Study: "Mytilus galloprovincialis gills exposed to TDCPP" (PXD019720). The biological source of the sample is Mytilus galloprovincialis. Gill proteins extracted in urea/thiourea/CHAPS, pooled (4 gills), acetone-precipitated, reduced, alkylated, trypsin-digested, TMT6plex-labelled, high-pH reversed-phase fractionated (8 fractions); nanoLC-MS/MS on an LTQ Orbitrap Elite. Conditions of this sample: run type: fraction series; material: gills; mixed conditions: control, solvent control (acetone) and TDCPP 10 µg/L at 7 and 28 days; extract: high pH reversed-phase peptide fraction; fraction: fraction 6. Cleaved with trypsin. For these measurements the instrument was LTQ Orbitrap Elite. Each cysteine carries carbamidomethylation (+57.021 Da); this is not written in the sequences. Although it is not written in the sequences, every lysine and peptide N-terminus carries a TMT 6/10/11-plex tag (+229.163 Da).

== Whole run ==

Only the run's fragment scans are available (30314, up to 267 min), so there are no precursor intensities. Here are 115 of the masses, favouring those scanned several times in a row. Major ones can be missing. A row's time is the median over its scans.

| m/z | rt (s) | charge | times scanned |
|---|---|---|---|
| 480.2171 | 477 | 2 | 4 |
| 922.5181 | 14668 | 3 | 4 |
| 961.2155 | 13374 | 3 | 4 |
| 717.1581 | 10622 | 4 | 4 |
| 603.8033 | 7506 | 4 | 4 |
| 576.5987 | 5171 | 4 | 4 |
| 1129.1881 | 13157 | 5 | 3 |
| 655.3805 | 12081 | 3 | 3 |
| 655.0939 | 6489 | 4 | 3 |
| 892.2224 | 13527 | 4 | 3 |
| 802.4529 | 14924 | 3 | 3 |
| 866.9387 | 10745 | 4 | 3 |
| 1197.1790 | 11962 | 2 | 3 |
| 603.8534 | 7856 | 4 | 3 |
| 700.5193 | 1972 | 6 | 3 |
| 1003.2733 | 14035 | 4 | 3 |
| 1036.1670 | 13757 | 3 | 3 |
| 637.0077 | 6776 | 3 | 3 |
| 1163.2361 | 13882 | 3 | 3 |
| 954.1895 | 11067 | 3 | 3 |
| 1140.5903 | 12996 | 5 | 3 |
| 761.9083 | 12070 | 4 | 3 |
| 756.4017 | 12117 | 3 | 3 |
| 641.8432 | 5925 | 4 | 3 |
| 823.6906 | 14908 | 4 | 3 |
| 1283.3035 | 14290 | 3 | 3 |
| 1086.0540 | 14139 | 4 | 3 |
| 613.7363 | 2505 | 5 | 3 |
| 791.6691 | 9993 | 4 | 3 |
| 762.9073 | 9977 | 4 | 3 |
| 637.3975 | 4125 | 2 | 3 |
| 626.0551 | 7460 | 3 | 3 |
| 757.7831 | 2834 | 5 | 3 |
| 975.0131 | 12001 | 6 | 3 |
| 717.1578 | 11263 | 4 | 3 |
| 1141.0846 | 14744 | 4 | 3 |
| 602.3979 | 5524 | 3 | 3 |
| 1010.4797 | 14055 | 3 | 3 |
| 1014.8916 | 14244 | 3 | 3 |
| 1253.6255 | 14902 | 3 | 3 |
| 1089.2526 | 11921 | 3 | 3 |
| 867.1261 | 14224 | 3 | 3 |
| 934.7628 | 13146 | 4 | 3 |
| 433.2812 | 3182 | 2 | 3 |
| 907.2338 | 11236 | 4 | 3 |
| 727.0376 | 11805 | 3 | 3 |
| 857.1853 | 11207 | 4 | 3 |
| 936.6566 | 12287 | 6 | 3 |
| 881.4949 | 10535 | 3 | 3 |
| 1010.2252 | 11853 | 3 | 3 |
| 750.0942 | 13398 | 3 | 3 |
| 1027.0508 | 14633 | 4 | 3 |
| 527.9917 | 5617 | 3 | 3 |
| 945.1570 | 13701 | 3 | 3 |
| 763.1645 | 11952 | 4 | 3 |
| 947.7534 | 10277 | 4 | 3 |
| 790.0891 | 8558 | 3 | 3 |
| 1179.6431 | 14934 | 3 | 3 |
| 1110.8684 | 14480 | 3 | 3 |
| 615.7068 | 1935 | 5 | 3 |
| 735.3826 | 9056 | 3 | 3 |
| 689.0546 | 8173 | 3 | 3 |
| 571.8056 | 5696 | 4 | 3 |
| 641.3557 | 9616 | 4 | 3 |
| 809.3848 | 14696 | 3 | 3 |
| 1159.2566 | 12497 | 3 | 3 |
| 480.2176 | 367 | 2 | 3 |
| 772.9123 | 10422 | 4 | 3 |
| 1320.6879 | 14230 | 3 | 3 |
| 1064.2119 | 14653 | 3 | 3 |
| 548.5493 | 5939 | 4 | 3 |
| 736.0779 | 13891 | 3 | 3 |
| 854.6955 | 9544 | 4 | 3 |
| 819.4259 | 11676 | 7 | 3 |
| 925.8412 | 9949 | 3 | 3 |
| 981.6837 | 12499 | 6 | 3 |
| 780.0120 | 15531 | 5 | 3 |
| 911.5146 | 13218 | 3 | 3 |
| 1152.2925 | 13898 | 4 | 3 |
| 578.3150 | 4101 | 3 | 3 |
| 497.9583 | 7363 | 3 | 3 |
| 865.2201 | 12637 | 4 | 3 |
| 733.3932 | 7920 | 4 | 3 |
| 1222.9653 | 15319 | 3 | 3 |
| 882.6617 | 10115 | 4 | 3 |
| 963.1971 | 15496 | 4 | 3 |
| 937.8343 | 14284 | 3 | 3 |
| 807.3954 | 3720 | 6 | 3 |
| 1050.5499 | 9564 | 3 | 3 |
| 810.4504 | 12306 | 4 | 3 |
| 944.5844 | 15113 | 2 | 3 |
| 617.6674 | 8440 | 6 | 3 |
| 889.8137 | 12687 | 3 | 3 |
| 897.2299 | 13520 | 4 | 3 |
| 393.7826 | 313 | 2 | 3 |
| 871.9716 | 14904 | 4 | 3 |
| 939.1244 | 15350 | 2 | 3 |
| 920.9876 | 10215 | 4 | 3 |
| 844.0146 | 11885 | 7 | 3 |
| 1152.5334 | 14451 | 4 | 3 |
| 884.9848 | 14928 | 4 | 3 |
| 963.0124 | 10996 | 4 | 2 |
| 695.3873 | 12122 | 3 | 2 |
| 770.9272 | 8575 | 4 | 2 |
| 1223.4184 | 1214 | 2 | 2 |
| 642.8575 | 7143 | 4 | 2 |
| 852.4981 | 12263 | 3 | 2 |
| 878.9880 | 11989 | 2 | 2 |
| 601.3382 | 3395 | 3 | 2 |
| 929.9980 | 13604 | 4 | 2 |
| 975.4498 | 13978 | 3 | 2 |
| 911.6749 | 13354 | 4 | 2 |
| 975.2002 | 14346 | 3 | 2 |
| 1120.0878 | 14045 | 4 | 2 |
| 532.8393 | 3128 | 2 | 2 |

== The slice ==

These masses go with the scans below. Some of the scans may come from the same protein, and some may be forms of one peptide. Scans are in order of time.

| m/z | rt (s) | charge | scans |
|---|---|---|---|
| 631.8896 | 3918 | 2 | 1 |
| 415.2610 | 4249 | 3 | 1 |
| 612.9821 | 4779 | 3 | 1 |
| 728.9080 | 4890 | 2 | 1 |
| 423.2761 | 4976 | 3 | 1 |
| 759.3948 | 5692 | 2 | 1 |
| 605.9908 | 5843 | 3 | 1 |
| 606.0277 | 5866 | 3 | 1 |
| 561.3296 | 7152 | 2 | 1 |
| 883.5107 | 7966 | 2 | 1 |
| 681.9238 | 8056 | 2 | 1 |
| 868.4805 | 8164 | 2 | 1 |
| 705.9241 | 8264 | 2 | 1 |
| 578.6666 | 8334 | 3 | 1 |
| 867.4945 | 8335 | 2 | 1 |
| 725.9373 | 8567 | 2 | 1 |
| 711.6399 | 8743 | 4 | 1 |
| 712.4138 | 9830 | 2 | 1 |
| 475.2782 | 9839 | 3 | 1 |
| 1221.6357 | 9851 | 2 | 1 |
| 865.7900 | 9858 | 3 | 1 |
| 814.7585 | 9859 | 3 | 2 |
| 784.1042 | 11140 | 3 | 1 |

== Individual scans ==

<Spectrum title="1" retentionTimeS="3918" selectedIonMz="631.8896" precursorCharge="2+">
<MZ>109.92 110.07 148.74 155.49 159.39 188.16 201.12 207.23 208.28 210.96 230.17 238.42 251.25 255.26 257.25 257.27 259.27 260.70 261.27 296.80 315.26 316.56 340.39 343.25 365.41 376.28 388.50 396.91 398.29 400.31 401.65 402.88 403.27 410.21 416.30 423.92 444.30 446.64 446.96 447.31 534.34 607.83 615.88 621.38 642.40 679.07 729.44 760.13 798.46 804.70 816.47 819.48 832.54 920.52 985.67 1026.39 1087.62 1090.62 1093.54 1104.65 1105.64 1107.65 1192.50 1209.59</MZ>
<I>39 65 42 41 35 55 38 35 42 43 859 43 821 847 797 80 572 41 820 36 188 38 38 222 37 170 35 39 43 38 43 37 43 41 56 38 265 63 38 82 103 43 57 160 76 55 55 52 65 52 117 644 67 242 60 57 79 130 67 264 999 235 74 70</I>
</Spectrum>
ID: ITPTSSAK
Chance of being right: 99%
Protein: CW-type domain-containing protein (MGAL_10B024921, A0A8B6FBD8)
Peak identities:
230.17  intact tag
819.48  y(6)
444.30  b(2)
920.52  y(7)
343.25  b(1)
315.26  a(1)
376.28  y(1)
621.38  y(4)
816.47  b(6)
534.34  y(3)
447.31  y(2)
642.40  b(4)
798.46  b(6)-H2O
416.30  a(2)
729.44  b(5)

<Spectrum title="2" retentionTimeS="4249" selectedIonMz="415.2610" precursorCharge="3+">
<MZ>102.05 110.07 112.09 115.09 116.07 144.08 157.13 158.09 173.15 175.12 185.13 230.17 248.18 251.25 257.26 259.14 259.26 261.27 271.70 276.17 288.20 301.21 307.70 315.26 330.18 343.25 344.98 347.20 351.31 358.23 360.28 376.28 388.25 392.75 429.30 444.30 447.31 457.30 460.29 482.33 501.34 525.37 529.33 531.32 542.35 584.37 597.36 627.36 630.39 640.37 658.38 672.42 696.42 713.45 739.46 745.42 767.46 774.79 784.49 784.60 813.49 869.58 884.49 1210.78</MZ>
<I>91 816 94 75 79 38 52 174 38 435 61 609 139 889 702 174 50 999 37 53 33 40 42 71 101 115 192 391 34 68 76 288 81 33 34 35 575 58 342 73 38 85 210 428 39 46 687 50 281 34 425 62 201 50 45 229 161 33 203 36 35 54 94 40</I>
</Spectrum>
ID: LRDVAIATR
Chance of being right: 99%
Protein: ATPase family AAA domain-containing protein 3A/B (MGAL_10B032973, A0A8B6EWB3)
Peak identities:
597.36  b(3)-NH3
230.17  intact tag
175.12  y(1)
531.32  y(5)
347.20  y(3)
460.29  y(4)
630.39  y(6)
745.42  y(7)
784.49  b(5)
696.42  b(4)-NH3
158.09  y(1)-NH3
259.14  y(2)-NH3
767.46  b(5)-NH3
343.25  b(1)
330.18  y(3)-NH3
112.09  immonium R-NH3
884.49  y(8)-NH3
482.33  b(2)-NH3
315.26  a(1)
276.17  y(2)
713.45  b(4)
307.70  b(3)^2+
392.75  b(5)^2+

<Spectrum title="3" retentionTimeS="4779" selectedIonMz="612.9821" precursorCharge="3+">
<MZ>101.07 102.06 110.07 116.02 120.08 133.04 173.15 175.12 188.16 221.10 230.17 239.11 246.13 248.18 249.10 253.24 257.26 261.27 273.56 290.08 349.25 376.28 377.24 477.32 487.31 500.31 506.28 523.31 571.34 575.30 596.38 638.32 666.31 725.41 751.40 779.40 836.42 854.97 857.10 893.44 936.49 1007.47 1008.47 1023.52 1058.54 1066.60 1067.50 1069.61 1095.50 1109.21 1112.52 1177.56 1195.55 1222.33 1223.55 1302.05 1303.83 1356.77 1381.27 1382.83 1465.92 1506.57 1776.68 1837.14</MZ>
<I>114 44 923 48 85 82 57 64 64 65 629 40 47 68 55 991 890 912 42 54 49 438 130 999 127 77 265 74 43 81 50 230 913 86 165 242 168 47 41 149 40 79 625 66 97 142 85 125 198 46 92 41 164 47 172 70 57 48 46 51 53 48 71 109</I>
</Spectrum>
ID: FECIGGDSQHTK
Chance of being right: 99%
Protein: Cation-dependent mannose-6-phosphate receptor (MGAL_10B022911, A0A8B6E012)
Peak identities:
477.32  y(2)
110.07  immonium H
666.31  b(3)
230.17  intact tag
1008.47  b(7)
376.28  y(1)
506.28  b(2)
779.40  b(4)
638.32  a(3)
1095.50  b(8)
1223.55  b(9)
836.42  b(5)
751.40  a(4)
893.44  b(6)
377.24  b(1)
101.07  immonium Q
1058.54  y(8)
725.41  y(4)-NH3
120.08  immonium F
1067.50  a(8)
133.04  immonium C(cam)
221.10  int. HT-H2O
290.08  int. EC
596.38  y(3)-H2O
349.25  a(1)
102.06  immonium E
239.11  int. HT

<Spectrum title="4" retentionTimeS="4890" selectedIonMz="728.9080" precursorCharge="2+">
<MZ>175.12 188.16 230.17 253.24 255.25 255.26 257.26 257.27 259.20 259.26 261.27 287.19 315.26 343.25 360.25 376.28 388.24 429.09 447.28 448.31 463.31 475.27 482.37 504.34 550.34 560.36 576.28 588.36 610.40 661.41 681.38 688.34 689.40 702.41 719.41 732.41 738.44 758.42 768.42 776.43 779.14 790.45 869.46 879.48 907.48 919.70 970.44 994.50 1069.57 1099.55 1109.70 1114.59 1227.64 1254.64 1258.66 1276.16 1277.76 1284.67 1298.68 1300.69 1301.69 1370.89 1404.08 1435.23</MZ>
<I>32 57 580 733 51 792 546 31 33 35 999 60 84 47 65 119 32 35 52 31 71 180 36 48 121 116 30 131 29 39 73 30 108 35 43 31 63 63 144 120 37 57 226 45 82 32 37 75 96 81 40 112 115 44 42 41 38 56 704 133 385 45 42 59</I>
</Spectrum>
ID: GTSITSMSSK
Chance of being right: 99%
Protein: VWFA domain-containing protein (MGAL_10B022924, A0A8B6HIP6)
Peak identities:
230.17  intact tag
869.46  y(6)
475.27  b(3)
768.42  y(5)
588.36  b(4)
550.34  y(3)
776.43  b(6)
376.28  y(1)
560.36  a(4)
689.40  b(5)
1069.57  y(8)
907.48  b(7)
994.50  b(8)
681.38  y(4)
463.31  y(2)
360.25  a(2)
758.42  b(6)-H2O
287.19  b(1)
447.28  a(3)
879.48  a(7)
661.41  a(5)
259.20  a(1)
388.24  b(2)

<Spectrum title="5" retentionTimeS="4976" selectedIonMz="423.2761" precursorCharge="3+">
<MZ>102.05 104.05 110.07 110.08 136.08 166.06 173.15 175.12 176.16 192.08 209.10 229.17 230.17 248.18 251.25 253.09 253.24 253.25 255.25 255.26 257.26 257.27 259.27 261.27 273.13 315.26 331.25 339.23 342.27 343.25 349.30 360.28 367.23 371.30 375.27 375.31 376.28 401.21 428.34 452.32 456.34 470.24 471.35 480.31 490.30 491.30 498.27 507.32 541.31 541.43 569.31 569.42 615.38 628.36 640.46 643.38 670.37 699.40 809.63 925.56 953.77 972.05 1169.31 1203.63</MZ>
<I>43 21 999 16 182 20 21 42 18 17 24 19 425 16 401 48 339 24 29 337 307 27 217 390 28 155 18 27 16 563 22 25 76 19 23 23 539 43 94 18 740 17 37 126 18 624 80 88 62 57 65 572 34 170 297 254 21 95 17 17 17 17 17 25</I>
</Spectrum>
ID: LILAHDK
Chance of being right: 99%
Protein: EF-hand domain-containing protein (MGAL_10B019605, A0A8B6G4C5)
Peak identities:
110.07  immonium H
456.34  b(2)
491.30  y(2)
569.42  b(3)
343.25  b(1)
376.28  y(1)
230.17  intact tag
640.46  b(4)
628.36  y(3)
315.26  a(1)
699.40  y(4)
428.34  a(2)
541.43  a(3)
253.09  int. HD
209.10  int. AH

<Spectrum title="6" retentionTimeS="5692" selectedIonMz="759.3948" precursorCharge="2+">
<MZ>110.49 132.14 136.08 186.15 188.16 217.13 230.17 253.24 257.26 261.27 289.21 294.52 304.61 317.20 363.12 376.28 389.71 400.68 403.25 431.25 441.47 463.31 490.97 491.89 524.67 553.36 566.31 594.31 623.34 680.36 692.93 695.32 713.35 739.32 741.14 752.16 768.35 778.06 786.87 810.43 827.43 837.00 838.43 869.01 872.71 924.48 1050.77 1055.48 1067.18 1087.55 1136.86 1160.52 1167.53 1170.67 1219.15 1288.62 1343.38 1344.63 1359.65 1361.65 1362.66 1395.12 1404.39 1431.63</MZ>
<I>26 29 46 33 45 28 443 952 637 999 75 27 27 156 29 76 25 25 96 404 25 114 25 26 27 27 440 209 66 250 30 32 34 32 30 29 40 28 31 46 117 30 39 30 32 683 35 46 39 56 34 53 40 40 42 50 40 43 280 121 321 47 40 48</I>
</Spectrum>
ID: SNYPFGCSK
Chance of being right: 99%
Protein: VWFA domain-containing protein (MGAL_10B022924, A0A8B6HIP6)
Peak identities:
924.48  y(6)
230.17  intact tag
566.31  a(3)
431.25  b(2)
680.36  y(4)
594.31  b(3)
317.20  b(1)
827.43  y(5)
463.31  y(2)
403.25  a(2)
376.28  y(1)
289.21  a(1)
623.34  y(3)
1087.55  y(7)
136.08  immonium Y
1055.48  b(7)
838.43  b(5)

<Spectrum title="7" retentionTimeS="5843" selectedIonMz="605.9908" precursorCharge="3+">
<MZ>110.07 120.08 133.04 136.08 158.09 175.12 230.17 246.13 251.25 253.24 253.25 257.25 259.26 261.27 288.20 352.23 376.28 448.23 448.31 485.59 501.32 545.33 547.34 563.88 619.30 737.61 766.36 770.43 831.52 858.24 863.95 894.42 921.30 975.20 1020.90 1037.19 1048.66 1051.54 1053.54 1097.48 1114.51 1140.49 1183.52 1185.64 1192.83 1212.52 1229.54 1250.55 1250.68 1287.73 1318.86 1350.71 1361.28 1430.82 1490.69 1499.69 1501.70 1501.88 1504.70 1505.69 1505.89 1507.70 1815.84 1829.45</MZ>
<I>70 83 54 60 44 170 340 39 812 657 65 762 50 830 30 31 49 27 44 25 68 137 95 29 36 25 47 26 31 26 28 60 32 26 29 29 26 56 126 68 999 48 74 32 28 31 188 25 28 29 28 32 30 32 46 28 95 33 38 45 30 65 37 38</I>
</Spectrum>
ID: KN[Deamidated]GYGAFGNCLR
Chance of being right: 90%
Protein: Uncharacterized protein (MGAL_10B005571, A0A8B6DK78)
Peak identities:
1114.51  y(10)
230.17  intact tag
1229.54  y(11)
175.12  y(1)
120.08  immonium F
1097.48  y(10)-NH3
136.08  immonium Y
894.42  y(8)
133.04  immonium C(cam)
766.36  y(6)
158.09  y(1)-NH3
619.30  y(5)
1350.71  b(9)-H2O
1212.52  y(11)-NH3
288.20  y(2)
448.23  y(3)

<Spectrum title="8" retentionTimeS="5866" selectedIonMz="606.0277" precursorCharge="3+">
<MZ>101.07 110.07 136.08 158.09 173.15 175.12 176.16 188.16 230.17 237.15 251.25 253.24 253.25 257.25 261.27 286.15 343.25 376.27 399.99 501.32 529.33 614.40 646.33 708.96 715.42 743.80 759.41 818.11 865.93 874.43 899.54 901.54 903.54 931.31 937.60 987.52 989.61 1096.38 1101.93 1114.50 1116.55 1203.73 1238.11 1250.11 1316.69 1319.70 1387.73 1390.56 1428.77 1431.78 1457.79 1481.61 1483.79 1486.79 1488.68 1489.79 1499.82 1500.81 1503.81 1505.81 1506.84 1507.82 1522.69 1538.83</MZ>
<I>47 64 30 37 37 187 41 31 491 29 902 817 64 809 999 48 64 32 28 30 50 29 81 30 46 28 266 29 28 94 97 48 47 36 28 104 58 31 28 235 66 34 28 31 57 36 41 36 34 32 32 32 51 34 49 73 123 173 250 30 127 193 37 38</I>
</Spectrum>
ID: LKELDINTQQR
Chance of being right: 90%
Protein: mitogen-activated protein kinase kinase (MGAL_10B007939, A0A8B6CWY2)
Peak identities:
230.17  intact tag
759.41  y(6)
175.12  y(1)
987.52  y(8)
874.43  y(7)
646.33  y(5)
1116.55  y(9)
343.25  b(1)
529.33  b(5)^2+
286.15  y(2)-NH3
101.07  immonium Q
158.09  y(1)-NH3

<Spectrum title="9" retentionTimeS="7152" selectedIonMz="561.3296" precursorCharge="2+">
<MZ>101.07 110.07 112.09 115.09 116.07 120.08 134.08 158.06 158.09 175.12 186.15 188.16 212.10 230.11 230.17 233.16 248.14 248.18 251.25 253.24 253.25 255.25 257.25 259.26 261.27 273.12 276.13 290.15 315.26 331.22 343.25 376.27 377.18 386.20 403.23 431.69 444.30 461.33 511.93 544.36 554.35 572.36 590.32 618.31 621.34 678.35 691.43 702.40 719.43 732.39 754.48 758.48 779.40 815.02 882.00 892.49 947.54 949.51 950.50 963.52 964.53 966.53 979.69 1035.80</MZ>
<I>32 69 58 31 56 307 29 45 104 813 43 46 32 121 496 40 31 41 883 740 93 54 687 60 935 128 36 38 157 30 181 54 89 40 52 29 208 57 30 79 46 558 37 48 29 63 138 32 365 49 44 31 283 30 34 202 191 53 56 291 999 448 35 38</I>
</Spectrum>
ID: LTQFIDR
Chance of being right: 98%
Protein: calcium/calmodulin-dependent protein kinase (MGAL_10B033051, A0A8B6CT41)
Peak identities:
175.12  y(1)
572.36  b(3)
230.17  intact tag
719.43  b(4)
120.08  immonium F
779.40  y(6)
444.30  b(2)
947.54  b(6)
343.25  b(1)
315.26  a(1)
691.43  a(4)
273.12  y(2)-NH3
158.09  y(1)-NH3
377.18  int. TQF
544.36  a(3)
678.35  y(5)
112.09  immonium R-NH3
403.23  y(3)
554.35  b(3)-H2O
386.20  y(3)-NH3
290.15  y(2)
702.40  b(4)-NH3
101.07  immonium Q

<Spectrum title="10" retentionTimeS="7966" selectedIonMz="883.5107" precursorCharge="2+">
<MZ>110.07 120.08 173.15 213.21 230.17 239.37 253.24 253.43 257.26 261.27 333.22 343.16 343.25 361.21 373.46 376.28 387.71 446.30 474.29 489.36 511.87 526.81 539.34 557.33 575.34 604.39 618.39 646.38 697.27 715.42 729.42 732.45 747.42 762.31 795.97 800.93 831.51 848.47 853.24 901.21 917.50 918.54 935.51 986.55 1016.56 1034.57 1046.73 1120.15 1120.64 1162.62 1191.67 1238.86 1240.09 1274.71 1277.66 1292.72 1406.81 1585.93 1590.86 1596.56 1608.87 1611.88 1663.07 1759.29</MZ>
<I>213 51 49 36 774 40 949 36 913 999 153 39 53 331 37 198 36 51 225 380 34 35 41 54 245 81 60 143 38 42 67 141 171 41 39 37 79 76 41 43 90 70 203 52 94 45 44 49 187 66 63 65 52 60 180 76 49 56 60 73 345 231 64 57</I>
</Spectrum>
ID: MLTATTSVQDLK
Chance of being right: 99%
Protein: Uncharacterized protein (MGAL_10B005571, A0A8B6DK78)
Peak identities:
230.17  intact tag
489.36  y(2)
361.21  b(1)
575.34  b(3)
474.29  b(2)
935.51  b(7)
376.28  y(1)
1120.64  y(8)
1277.66  b(10)
747.42  b(5)
333.22  a(1)
646.38  b(4)
732.45  y(4)
1016.56  b(8)-H2O
917.50  b(7)-H2O
604.39  y(3)
831.51  y(5)
848.47  b(6)
1292.72  y(10)
918.54  y(6)
729.42  b(5)-H2O
1162.62  b(9)
1191.67  y(9)
618.39  a(4)
1274.71  y(10)-H2O
557.33  b(3)-H2O
446.30  a(2)
1034.57  b(8)
715.42  y(4)-NH3
343.16  int. VQD

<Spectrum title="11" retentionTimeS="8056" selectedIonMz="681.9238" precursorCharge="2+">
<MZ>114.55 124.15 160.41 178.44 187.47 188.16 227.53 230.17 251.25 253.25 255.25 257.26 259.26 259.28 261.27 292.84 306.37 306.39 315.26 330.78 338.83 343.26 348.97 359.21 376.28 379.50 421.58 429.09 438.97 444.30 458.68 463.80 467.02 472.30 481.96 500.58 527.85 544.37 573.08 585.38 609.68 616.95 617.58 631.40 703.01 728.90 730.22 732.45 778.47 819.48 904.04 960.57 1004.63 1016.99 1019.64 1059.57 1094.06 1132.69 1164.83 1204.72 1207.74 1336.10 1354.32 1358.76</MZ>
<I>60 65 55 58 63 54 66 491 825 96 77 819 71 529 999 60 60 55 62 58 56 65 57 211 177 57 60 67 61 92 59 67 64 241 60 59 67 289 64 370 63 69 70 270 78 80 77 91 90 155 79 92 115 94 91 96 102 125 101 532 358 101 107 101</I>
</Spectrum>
ID: ELLFSPAK
Chance of being right: 99%
Protein: Uncharacterized protein (MGAL_10B001073, A0A8B6H6F6)
Peak identities:
230.17  intact tag
585.38  b(3)
544.37  y(3)
631.40  y(4)
472.30  b(2)
359.21  b(1)
376.28  y(1)
819.48  b(5)
1004.63  y(7)
444.30  a(2)
732.45  b(4)
778.47  y(5)

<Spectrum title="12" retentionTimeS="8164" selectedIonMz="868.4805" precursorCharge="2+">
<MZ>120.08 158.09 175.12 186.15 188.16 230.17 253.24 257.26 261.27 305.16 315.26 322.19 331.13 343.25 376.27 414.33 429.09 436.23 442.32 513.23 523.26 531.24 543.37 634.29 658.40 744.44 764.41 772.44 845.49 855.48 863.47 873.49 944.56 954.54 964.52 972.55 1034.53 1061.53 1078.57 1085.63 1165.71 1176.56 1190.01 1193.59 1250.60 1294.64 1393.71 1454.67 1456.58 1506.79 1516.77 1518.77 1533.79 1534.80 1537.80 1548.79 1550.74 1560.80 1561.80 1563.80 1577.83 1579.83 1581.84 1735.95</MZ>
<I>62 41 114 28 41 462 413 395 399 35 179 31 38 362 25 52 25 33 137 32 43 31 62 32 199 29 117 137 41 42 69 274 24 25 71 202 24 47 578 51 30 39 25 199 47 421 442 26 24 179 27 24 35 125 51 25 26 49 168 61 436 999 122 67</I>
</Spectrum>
ID: LVTDNTVLQSGGFR
Chance of being right: 50%
Other possibilities: LVTDNTVIQSGGFR (50%)
Protein: Uncharacterized protein (MGAL_10B005571, A0A8B6DK78)
Peak identities under the best match:
1078.57  y(10)
230.17  intact tag
1393.71  y(13)
1294.64  y(12)
343.25  b(1)
873.49  b(6)
972.55  b(7)
1193.59  y(11)
658.40  b(4)
315.26  a(1)
772.44  b(5)
442.32  b(2)
764.41  y(7)
175.12  y(1)
964.52  y(9)
863.47  y(8)
1735.95  p
543.37  b(3)
120.08  immonium F
414.33  a(2)
1085.63  b(8)
1061.53  y(10)-NH3
523.26  y(5)
855.48  b(6)-H2O
158.09  y(1)-NH3
845.49  a(6)
1176.56  y(11)-NH3
331.13  int. TDN
305.16  y(2)-NH3
436.23  y(4)
634.29  y(6)-NH3
322.19  y(2)
744.44  a(5)
954.54  b(7)-H2O
944.56  a(7)

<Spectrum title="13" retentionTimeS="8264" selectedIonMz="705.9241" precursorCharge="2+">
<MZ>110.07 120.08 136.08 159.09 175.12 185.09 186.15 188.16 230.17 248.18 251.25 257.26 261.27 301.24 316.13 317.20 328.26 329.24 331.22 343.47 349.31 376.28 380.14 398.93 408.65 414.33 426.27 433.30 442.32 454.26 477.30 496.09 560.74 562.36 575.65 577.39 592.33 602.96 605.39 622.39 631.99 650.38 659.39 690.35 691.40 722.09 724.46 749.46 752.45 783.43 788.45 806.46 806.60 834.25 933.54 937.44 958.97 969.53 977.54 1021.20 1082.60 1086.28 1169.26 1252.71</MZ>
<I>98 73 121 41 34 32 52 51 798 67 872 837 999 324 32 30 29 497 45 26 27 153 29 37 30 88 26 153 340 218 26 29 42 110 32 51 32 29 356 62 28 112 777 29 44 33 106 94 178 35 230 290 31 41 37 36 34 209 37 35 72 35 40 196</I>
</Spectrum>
ID: VIYFPEGK
Chance of being right: 99%
Protein: Uncharacterized protein (MGAL_10B001073, A0A8B6H6F6)
Peak identities:
230.17  intact tag
659.39  y(4)
329.24  b(1)
605.39  b(3)
442.32  b(2)
301.24  a(1)
806.46  y(5)
788.45  y(5)-H2O
969.53  y(6)
752.45  b(4)
376.28  y(1)
433.30  y(2)
136.08  immonium Y
724.46  a(4)
414.33  a(2)
120.08  immonium F
577.39  a(3)

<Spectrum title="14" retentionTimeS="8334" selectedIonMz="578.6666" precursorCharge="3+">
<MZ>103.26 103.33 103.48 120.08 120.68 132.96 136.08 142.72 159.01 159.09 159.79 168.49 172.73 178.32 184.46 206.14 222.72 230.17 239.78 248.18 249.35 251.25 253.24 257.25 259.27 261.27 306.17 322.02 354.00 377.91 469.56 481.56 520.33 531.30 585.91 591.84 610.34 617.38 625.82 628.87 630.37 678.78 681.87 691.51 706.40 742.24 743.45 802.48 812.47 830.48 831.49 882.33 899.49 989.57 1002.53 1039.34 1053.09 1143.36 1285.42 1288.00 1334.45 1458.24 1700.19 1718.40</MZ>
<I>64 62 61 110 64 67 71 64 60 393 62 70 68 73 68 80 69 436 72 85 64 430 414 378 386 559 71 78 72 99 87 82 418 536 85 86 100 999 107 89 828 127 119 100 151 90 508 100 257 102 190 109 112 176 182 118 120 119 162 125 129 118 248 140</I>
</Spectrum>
ID: ATEVLSWTPGSK
Chance of being right: 99%
Protein: VWFA domain-containing protein (MGAL_10B022924, A0A8B6HIP6)
Peak identities:
617.38  y(4)
630.37  b(4)
531.30  b(3)
743.45  b(5)
230.17  intact tag
520.33  y(3)
159.09  immonium W
812.47  b(6)-H2O
830.48  b(6)
802.48  a(6)

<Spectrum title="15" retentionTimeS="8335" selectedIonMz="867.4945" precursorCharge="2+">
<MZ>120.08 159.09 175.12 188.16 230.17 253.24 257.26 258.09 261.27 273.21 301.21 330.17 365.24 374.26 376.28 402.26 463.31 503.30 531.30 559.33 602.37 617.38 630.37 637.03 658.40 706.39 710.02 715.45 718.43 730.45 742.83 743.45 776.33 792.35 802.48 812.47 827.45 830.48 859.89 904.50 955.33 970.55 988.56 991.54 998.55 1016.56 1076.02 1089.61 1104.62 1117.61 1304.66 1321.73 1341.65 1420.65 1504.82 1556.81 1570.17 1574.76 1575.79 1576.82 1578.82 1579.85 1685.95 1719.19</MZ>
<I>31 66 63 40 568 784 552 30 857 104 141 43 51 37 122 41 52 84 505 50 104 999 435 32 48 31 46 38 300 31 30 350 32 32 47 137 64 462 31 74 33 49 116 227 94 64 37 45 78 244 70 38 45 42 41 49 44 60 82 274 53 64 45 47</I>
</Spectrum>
The same neutral mass as scan 14, at another charge and at about the same time. Shared peaks include scan 14's b(3), b(4), b(5), b(6) and y(4).
ID: ATEVLSWTPGSK
Chance of being right: 99%
Protein: VWFA domain-containing protein (MGAL_10B022924, A0A8B6HIP6)
Peak identities:
617.38  y(4)
230.17  intact tag
531.30  b(3)
830.48  b(6)
630.37  b(4)
743.45  b(5)
718.43  y(5)
1117.61  b(8)
991.54  y(7)
301.21  b(1)
812.47  b(6)-H2O
376.28  y(1)
988.56  a(7)
602.37  a(4)
273.21  a(1)
998.55  b(7)-H2O
503.30  a(3)
1104.62  y(8)
904.50  y(6)
159.09  immonium W
1016.56  b(7)
463.31  y(2)
1089.61  a(8)
330.17  int. TEV
402.26  b(2)
715.45  a(5)
374.26  a(2)

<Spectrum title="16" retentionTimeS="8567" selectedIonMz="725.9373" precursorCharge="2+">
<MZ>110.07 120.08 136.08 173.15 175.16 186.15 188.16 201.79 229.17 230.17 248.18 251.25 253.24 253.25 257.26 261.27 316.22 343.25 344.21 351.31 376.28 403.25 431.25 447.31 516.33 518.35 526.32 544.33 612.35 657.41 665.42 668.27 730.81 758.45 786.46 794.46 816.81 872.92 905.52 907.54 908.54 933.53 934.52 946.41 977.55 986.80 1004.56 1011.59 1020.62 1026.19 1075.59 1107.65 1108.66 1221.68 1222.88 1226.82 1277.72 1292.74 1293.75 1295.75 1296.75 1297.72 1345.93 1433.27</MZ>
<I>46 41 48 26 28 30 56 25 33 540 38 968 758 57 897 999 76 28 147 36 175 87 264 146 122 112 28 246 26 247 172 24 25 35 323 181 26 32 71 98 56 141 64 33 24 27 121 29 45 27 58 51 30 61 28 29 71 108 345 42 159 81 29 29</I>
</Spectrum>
ID: NSLLEFAAK
Chance of being right: 99%
Protein: calcium/calmodulin-dependent protein kinase (MGAL_10B033051, A0A8B6CT41)
Peak identities:
230.17  intact tag
786.46  b(5)
431.25  b(2)
657.41  b(4)
544.33  b(3)
794.46  y(5)
376.28  y(1)
665.42  y(4)
344.21  b(1)
447.31  y(2)
933.53  b(6)
516.33  a(3)
1004.56  b(7)
518.35  y(3)
907.54  y(6)
403.25  a(2)
316.22  a(1)
1075.59  b(8)
120.08  immonium F
526.32  b(3)-H2O

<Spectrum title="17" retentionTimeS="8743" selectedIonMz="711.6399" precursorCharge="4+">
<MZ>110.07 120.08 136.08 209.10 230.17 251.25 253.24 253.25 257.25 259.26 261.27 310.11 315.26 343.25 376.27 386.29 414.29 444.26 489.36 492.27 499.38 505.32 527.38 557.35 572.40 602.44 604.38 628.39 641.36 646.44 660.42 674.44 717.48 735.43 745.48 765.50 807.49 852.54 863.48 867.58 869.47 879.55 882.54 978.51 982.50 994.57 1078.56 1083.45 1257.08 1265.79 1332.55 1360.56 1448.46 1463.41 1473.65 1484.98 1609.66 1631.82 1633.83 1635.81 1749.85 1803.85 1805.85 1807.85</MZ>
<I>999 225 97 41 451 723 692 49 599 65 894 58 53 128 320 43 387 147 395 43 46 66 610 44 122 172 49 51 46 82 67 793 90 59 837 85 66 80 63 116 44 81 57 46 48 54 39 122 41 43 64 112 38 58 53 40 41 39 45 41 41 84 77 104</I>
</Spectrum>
ID: IAIFAHGDYCDKDNYIIK
Chance of being right: 99%
Protein: VWFA domain-containing protein (MGAL_10B022924, A0A8B6HIP6)
Peak identities:
110.07  immonium H
745.48  b(5)
674.44  b(4)
527.38  b(3)
230.17  intact tag
489.36  y(2)
414.29  b(2)
376.27  y(1)
120.08  immonium F
602.44  y(3)
343.25  b(1)
136.08  immonium Y
717.48  a(5)
765.50  y(4)
646.44  a(4)
879.55  y(5)
310.11  int. HGD
882.54  b(6)
315.26  a(1)
499.38  a(3)
386.29  a(2)
209.10  int. AH

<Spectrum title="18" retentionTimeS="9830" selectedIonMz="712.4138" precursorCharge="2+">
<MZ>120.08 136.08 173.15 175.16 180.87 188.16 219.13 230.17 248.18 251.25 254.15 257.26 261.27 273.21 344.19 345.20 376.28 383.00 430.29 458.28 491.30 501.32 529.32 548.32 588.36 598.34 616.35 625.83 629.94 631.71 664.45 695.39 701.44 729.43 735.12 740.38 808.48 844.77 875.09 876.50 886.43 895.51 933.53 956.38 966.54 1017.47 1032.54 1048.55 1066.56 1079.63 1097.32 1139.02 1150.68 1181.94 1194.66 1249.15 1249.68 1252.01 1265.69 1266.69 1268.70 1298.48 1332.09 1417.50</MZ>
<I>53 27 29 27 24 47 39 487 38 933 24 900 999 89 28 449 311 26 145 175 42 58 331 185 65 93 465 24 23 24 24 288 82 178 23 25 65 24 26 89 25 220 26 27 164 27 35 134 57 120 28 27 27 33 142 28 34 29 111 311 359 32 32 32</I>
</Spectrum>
ID: DLASIFGDK
Chance of being right: 99%
Protein: mitogen-activated protein kinase kinase (MGAL_10B007939, A0A8B6CWY2)
Peak identities:
230.17  intact tag
616.35  b(4)
345.20  b(1)
529.32  b(3)
376.28  y(1)
695.39  y(4)
895.51  y(6)
548.32  y(3)
729.43  b(5)
458.28  b(2)
966.54  y(7)
430.29  a(2)
1048.55  b(8)
1079.63  y(8)
598.34  b(4)-H2O
876.50  b(6)
701.44  a(5)
808.48  y(5)
588.36  a(4)
501.32  a(3)
120.08  immonium F
491.30  y(2)
933.53  b(7)

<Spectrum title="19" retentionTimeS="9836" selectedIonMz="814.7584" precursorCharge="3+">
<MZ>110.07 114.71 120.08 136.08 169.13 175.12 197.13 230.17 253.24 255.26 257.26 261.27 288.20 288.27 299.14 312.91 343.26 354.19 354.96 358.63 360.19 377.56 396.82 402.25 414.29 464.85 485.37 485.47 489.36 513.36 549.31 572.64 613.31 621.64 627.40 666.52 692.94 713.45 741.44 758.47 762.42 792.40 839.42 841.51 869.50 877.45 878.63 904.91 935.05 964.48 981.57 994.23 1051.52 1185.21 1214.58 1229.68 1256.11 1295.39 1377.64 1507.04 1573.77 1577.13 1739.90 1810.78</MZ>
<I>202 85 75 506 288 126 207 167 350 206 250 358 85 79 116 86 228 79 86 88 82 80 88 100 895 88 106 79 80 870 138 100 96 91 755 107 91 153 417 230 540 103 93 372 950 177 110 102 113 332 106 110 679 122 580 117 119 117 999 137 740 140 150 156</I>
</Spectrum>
ID: LAVNNQPVYYSSDNVFNIR
Chance of being right: 99%
Protein: Uncharacterized protein (MGAL_10B005571, A0A8B6DK78)
Peak identities:
1377.64  y(11)
869.50  b(6)
414.29  b(2)
513.36  b(3)
627.40  b(4)
1573.77  y(13)
1051.52  y(9)
1214.58  y(10)
762.42  y(6)
136.08  immonium Y
741.44  b(5)
841.51  a(6)
964.48  y(8)
169.13  int. PV-CO
343.26  b(1)
197.13  int. PV
877.45  y(7)
230.17  intact tag
713.45  a(5)
549.31  y(4)
175.12  y(1)
485.37  a(3)
402.25  y(3)
288.20  y(2)
360.19  int. PVY
120.08  immonium F

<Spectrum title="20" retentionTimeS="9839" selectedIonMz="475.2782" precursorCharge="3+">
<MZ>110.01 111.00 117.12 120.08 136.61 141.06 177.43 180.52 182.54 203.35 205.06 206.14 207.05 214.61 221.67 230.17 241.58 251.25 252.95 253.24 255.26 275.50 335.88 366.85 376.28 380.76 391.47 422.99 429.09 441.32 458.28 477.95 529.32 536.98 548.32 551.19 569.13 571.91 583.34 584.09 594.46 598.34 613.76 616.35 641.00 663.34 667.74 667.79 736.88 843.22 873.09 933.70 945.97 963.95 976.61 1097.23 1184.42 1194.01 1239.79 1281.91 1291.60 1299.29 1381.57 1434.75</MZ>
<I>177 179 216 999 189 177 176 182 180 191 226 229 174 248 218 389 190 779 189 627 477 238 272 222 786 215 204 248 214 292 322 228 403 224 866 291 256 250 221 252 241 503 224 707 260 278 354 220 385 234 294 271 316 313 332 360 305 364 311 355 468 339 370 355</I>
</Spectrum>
Same neutral mass as scan 18, at another charge and at about the same time. Shared peaks include that scan's b(2), b(3), b(4), y(1) and y(3).
ID: DLASIFGDK
Chance of being right: 95%
Protein: mitogen-activated protein kinase kinase (MGAL_10B007939, A0A8B6CWY2)
Peak identities:
120.08  immonium F
548.32  y(3)
376.28  y(1)
616.35  b(4)
598.34  b(4)-H2O
529.32  b(3)
230.17  intact tag
458.28  b(2)

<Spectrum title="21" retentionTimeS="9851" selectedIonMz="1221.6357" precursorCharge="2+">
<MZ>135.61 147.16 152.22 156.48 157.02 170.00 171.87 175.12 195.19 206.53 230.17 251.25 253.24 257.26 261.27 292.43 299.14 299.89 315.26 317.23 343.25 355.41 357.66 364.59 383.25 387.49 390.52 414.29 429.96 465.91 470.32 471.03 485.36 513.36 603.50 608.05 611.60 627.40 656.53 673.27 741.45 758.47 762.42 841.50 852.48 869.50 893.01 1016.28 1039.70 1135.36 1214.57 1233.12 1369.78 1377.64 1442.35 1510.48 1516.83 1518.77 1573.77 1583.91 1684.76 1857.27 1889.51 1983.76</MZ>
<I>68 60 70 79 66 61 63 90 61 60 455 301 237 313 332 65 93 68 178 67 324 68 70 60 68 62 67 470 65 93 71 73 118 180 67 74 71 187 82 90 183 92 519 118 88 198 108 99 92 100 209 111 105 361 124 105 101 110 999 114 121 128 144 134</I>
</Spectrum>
The same neutral mass as scan 19, at another charge and at about the same time. Recurring here: scan 19's b(4), b(5), b(6), y(1), y(6), y(10), y(11) and y(13).
ID: LAVNNQPVYYSSDNVFNIR
Chance of being right: 99%
Protein: Uncharacterized protein (MGAL_10B005571, A0A8B6DK78)
Peak identities:
1573.77  y(13)
762.42  y(6)
414.29  b(2)
230.17  intact tag
1377.64  y(11)
343.25  b(1)
1214.57  y(10)
869.50  b(6)
627.40  b(4)
741.45  b(5)
513.36  b(3)
315.26  a(1)
485.36  a(3)
841.50  a(6)
175.12  y(1)
852.48  b(6)-NH3

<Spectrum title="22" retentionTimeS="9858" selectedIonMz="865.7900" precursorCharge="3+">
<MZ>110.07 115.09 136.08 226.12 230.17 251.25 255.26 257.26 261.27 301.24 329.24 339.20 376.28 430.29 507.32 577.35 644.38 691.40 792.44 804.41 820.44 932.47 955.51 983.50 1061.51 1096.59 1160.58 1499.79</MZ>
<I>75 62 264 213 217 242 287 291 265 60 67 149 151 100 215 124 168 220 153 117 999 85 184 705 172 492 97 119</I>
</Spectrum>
ID: unknown

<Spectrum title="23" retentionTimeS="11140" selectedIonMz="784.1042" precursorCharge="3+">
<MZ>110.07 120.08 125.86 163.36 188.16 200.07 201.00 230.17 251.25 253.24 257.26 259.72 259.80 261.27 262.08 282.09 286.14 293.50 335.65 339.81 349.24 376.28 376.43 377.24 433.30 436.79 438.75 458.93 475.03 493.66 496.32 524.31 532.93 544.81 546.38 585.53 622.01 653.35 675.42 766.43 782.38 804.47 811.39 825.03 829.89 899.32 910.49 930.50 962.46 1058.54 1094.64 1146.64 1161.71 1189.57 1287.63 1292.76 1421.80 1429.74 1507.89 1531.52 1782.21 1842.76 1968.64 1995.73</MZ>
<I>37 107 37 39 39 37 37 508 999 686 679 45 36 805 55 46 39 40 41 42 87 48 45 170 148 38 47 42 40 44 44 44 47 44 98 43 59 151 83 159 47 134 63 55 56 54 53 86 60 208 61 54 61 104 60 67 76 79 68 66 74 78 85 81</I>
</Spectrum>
ID: FFELYEMKEEIGK
Chance of being right: 99%
Protein: calcium/calmodulin-dependent protein kinase (MGAL_10B033051, A0A8B6CT41)
Peak identities:
230.17  intact tag
1058.54  b(6)
377.24  b(1)
766.43  b(4)
653.35  b(3)
433.30  y(2)
804.47  y(5)
120.08  immonium F
1189.57  b(7)
546.38  y(3)
349.24  a(1)
675.42  y(4)
1421.80  y(8)
1292.76  y(7)
1161.71  y(6)
376.28  y(1)
496.32  a(2)
524.31  b(2)

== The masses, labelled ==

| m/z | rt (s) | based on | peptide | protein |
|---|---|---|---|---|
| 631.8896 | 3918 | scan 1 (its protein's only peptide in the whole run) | ITPTSSAK | CW-type domain-containing protein (A0A8B6FBD8) (rests on one peptide) |
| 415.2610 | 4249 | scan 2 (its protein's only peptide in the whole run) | LRDVAIATR | ATPase family AAA domain-containing protein 3A/B (A0A8B6EWB3) (rests on one peptide) |
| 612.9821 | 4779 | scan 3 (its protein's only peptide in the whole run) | FECIGGDSQHTK | Cation-dependent mannose-6-phosphate receptor (A0A8B6E012) (rests on one peptide) |
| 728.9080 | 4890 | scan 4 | GTSITSMSSK | VWFA domain-containing protein (A0A8B6HIP6) |
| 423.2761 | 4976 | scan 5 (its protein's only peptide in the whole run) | LILAHDK | EF-hand domain-containing protein (A0A8B6G4C5) (rests on one peptide) |
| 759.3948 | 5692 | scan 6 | SNYPFGCSK | VWFA domain-containing protein (A0A8B6HIP6) |
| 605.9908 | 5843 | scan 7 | KN[Deamidated]GYGAFGNCLR | Uncharacterized protein (A0A8B6DK78) |
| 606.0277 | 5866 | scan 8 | LKELDINTQQR | mitogen-activated protein kinase kinase (A0A8B6CWY2) |
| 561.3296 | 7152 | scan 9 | LTQFIDR | calcium/calmodulin-dependent protein kinase (A0A8B6CT41) |
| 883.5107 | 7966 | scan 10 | MLTATTSVQDLK | Uncharacterized protein (A0A8B6DK78) |
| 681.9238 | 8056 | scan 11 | ELLFSPAK | Uncharacterized protein (A0A8B6H6F6) |
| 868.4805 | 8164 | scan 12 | LVTDNTVLQSGGFR (I or L uncertain) | Uncharacterized protein (A0A8B6DK78) |
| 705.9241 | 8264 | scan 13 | VIYFPEGK | Uncharacterized protein (A0A8B6H6F6) |
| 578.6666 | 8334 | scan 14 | ATEVLSWTPGSK | VWFA domain-containing protein (A0A8B6HIP6) |
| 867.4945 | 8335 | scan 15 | ATEVLSWTPGSK | VWFA domain-containing protein (A0A8B6HIP6) |
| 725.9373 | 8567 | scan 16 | NSLLEFAAK | calcium/calmodulin-dependent protein kinase (A0A8B6CT41) |
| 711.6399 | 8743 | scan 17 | IAIFAHGDYCDKDNYIIK | VWFA domain-containing protein (A0A8B6HIP6) |
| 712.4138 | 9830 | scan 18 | DLASIFGDK | mitogen-activated protein kinase kinase (A0A8B6CWY2) |
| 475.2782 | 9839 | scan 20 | DLASIFGDK | mitogen-activated protein kinase kinase (A0A8B6CWY2) |
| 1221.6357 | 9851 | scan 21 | LAVNNQPVYYSSDNVFNIR | Uncharacterized protein (A0A8B6DK78) |
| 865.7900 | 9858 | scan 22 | no label | - |
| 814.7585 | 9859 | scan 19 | LAVNNQPVYYSSDNVFNIR | Uncharacterized protein (A0A8B6DK78) |
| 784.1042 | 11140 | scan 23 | FFELYEMKEEIGK | calcium/calmodulin-dependent protein kinase (A0A8B6CT41) |

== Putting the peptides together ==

- Scans 4, 6, 14, 15 and 17: 4 peptides of VWFA domain-containing protein (MGAL_10B022924, A0A8B6HIP6). These scans cover residues 63-72, 225-242, 279-290 and 669-677 of its 691 residues.
- Scans 7, 10, 12, 19 and 21: 4 peptides of Uncharacterized protein (MGAL_10B005571, A0A8B6DK78). These scans cover residues 68-79, 208-240 and 256-267 of its 724 residues.
- Scans 8, 18 and 20: 2 peptides of mitogen-activated protein kinase kinase (MGAL_10B007939, A0A8B6CWY2). These scans cover residues 56-66 and 289-297 of its 414 residues.
- Scans 9, 16 and 23: 3 peptides of calcium/calmodulin-dependent protein kinase (MGAL_10B033051, A0A8B6CT41). These scans cover residues 9-21, 34-42 and 448-454 of its 492 residues.
- Scans 11 and 13: 2 peptides of Uncharacterized protein (MGAL_10B001073, A0A8B6H6F6). These scans cover residues 498-505 and 810-817 of its 1288 residues.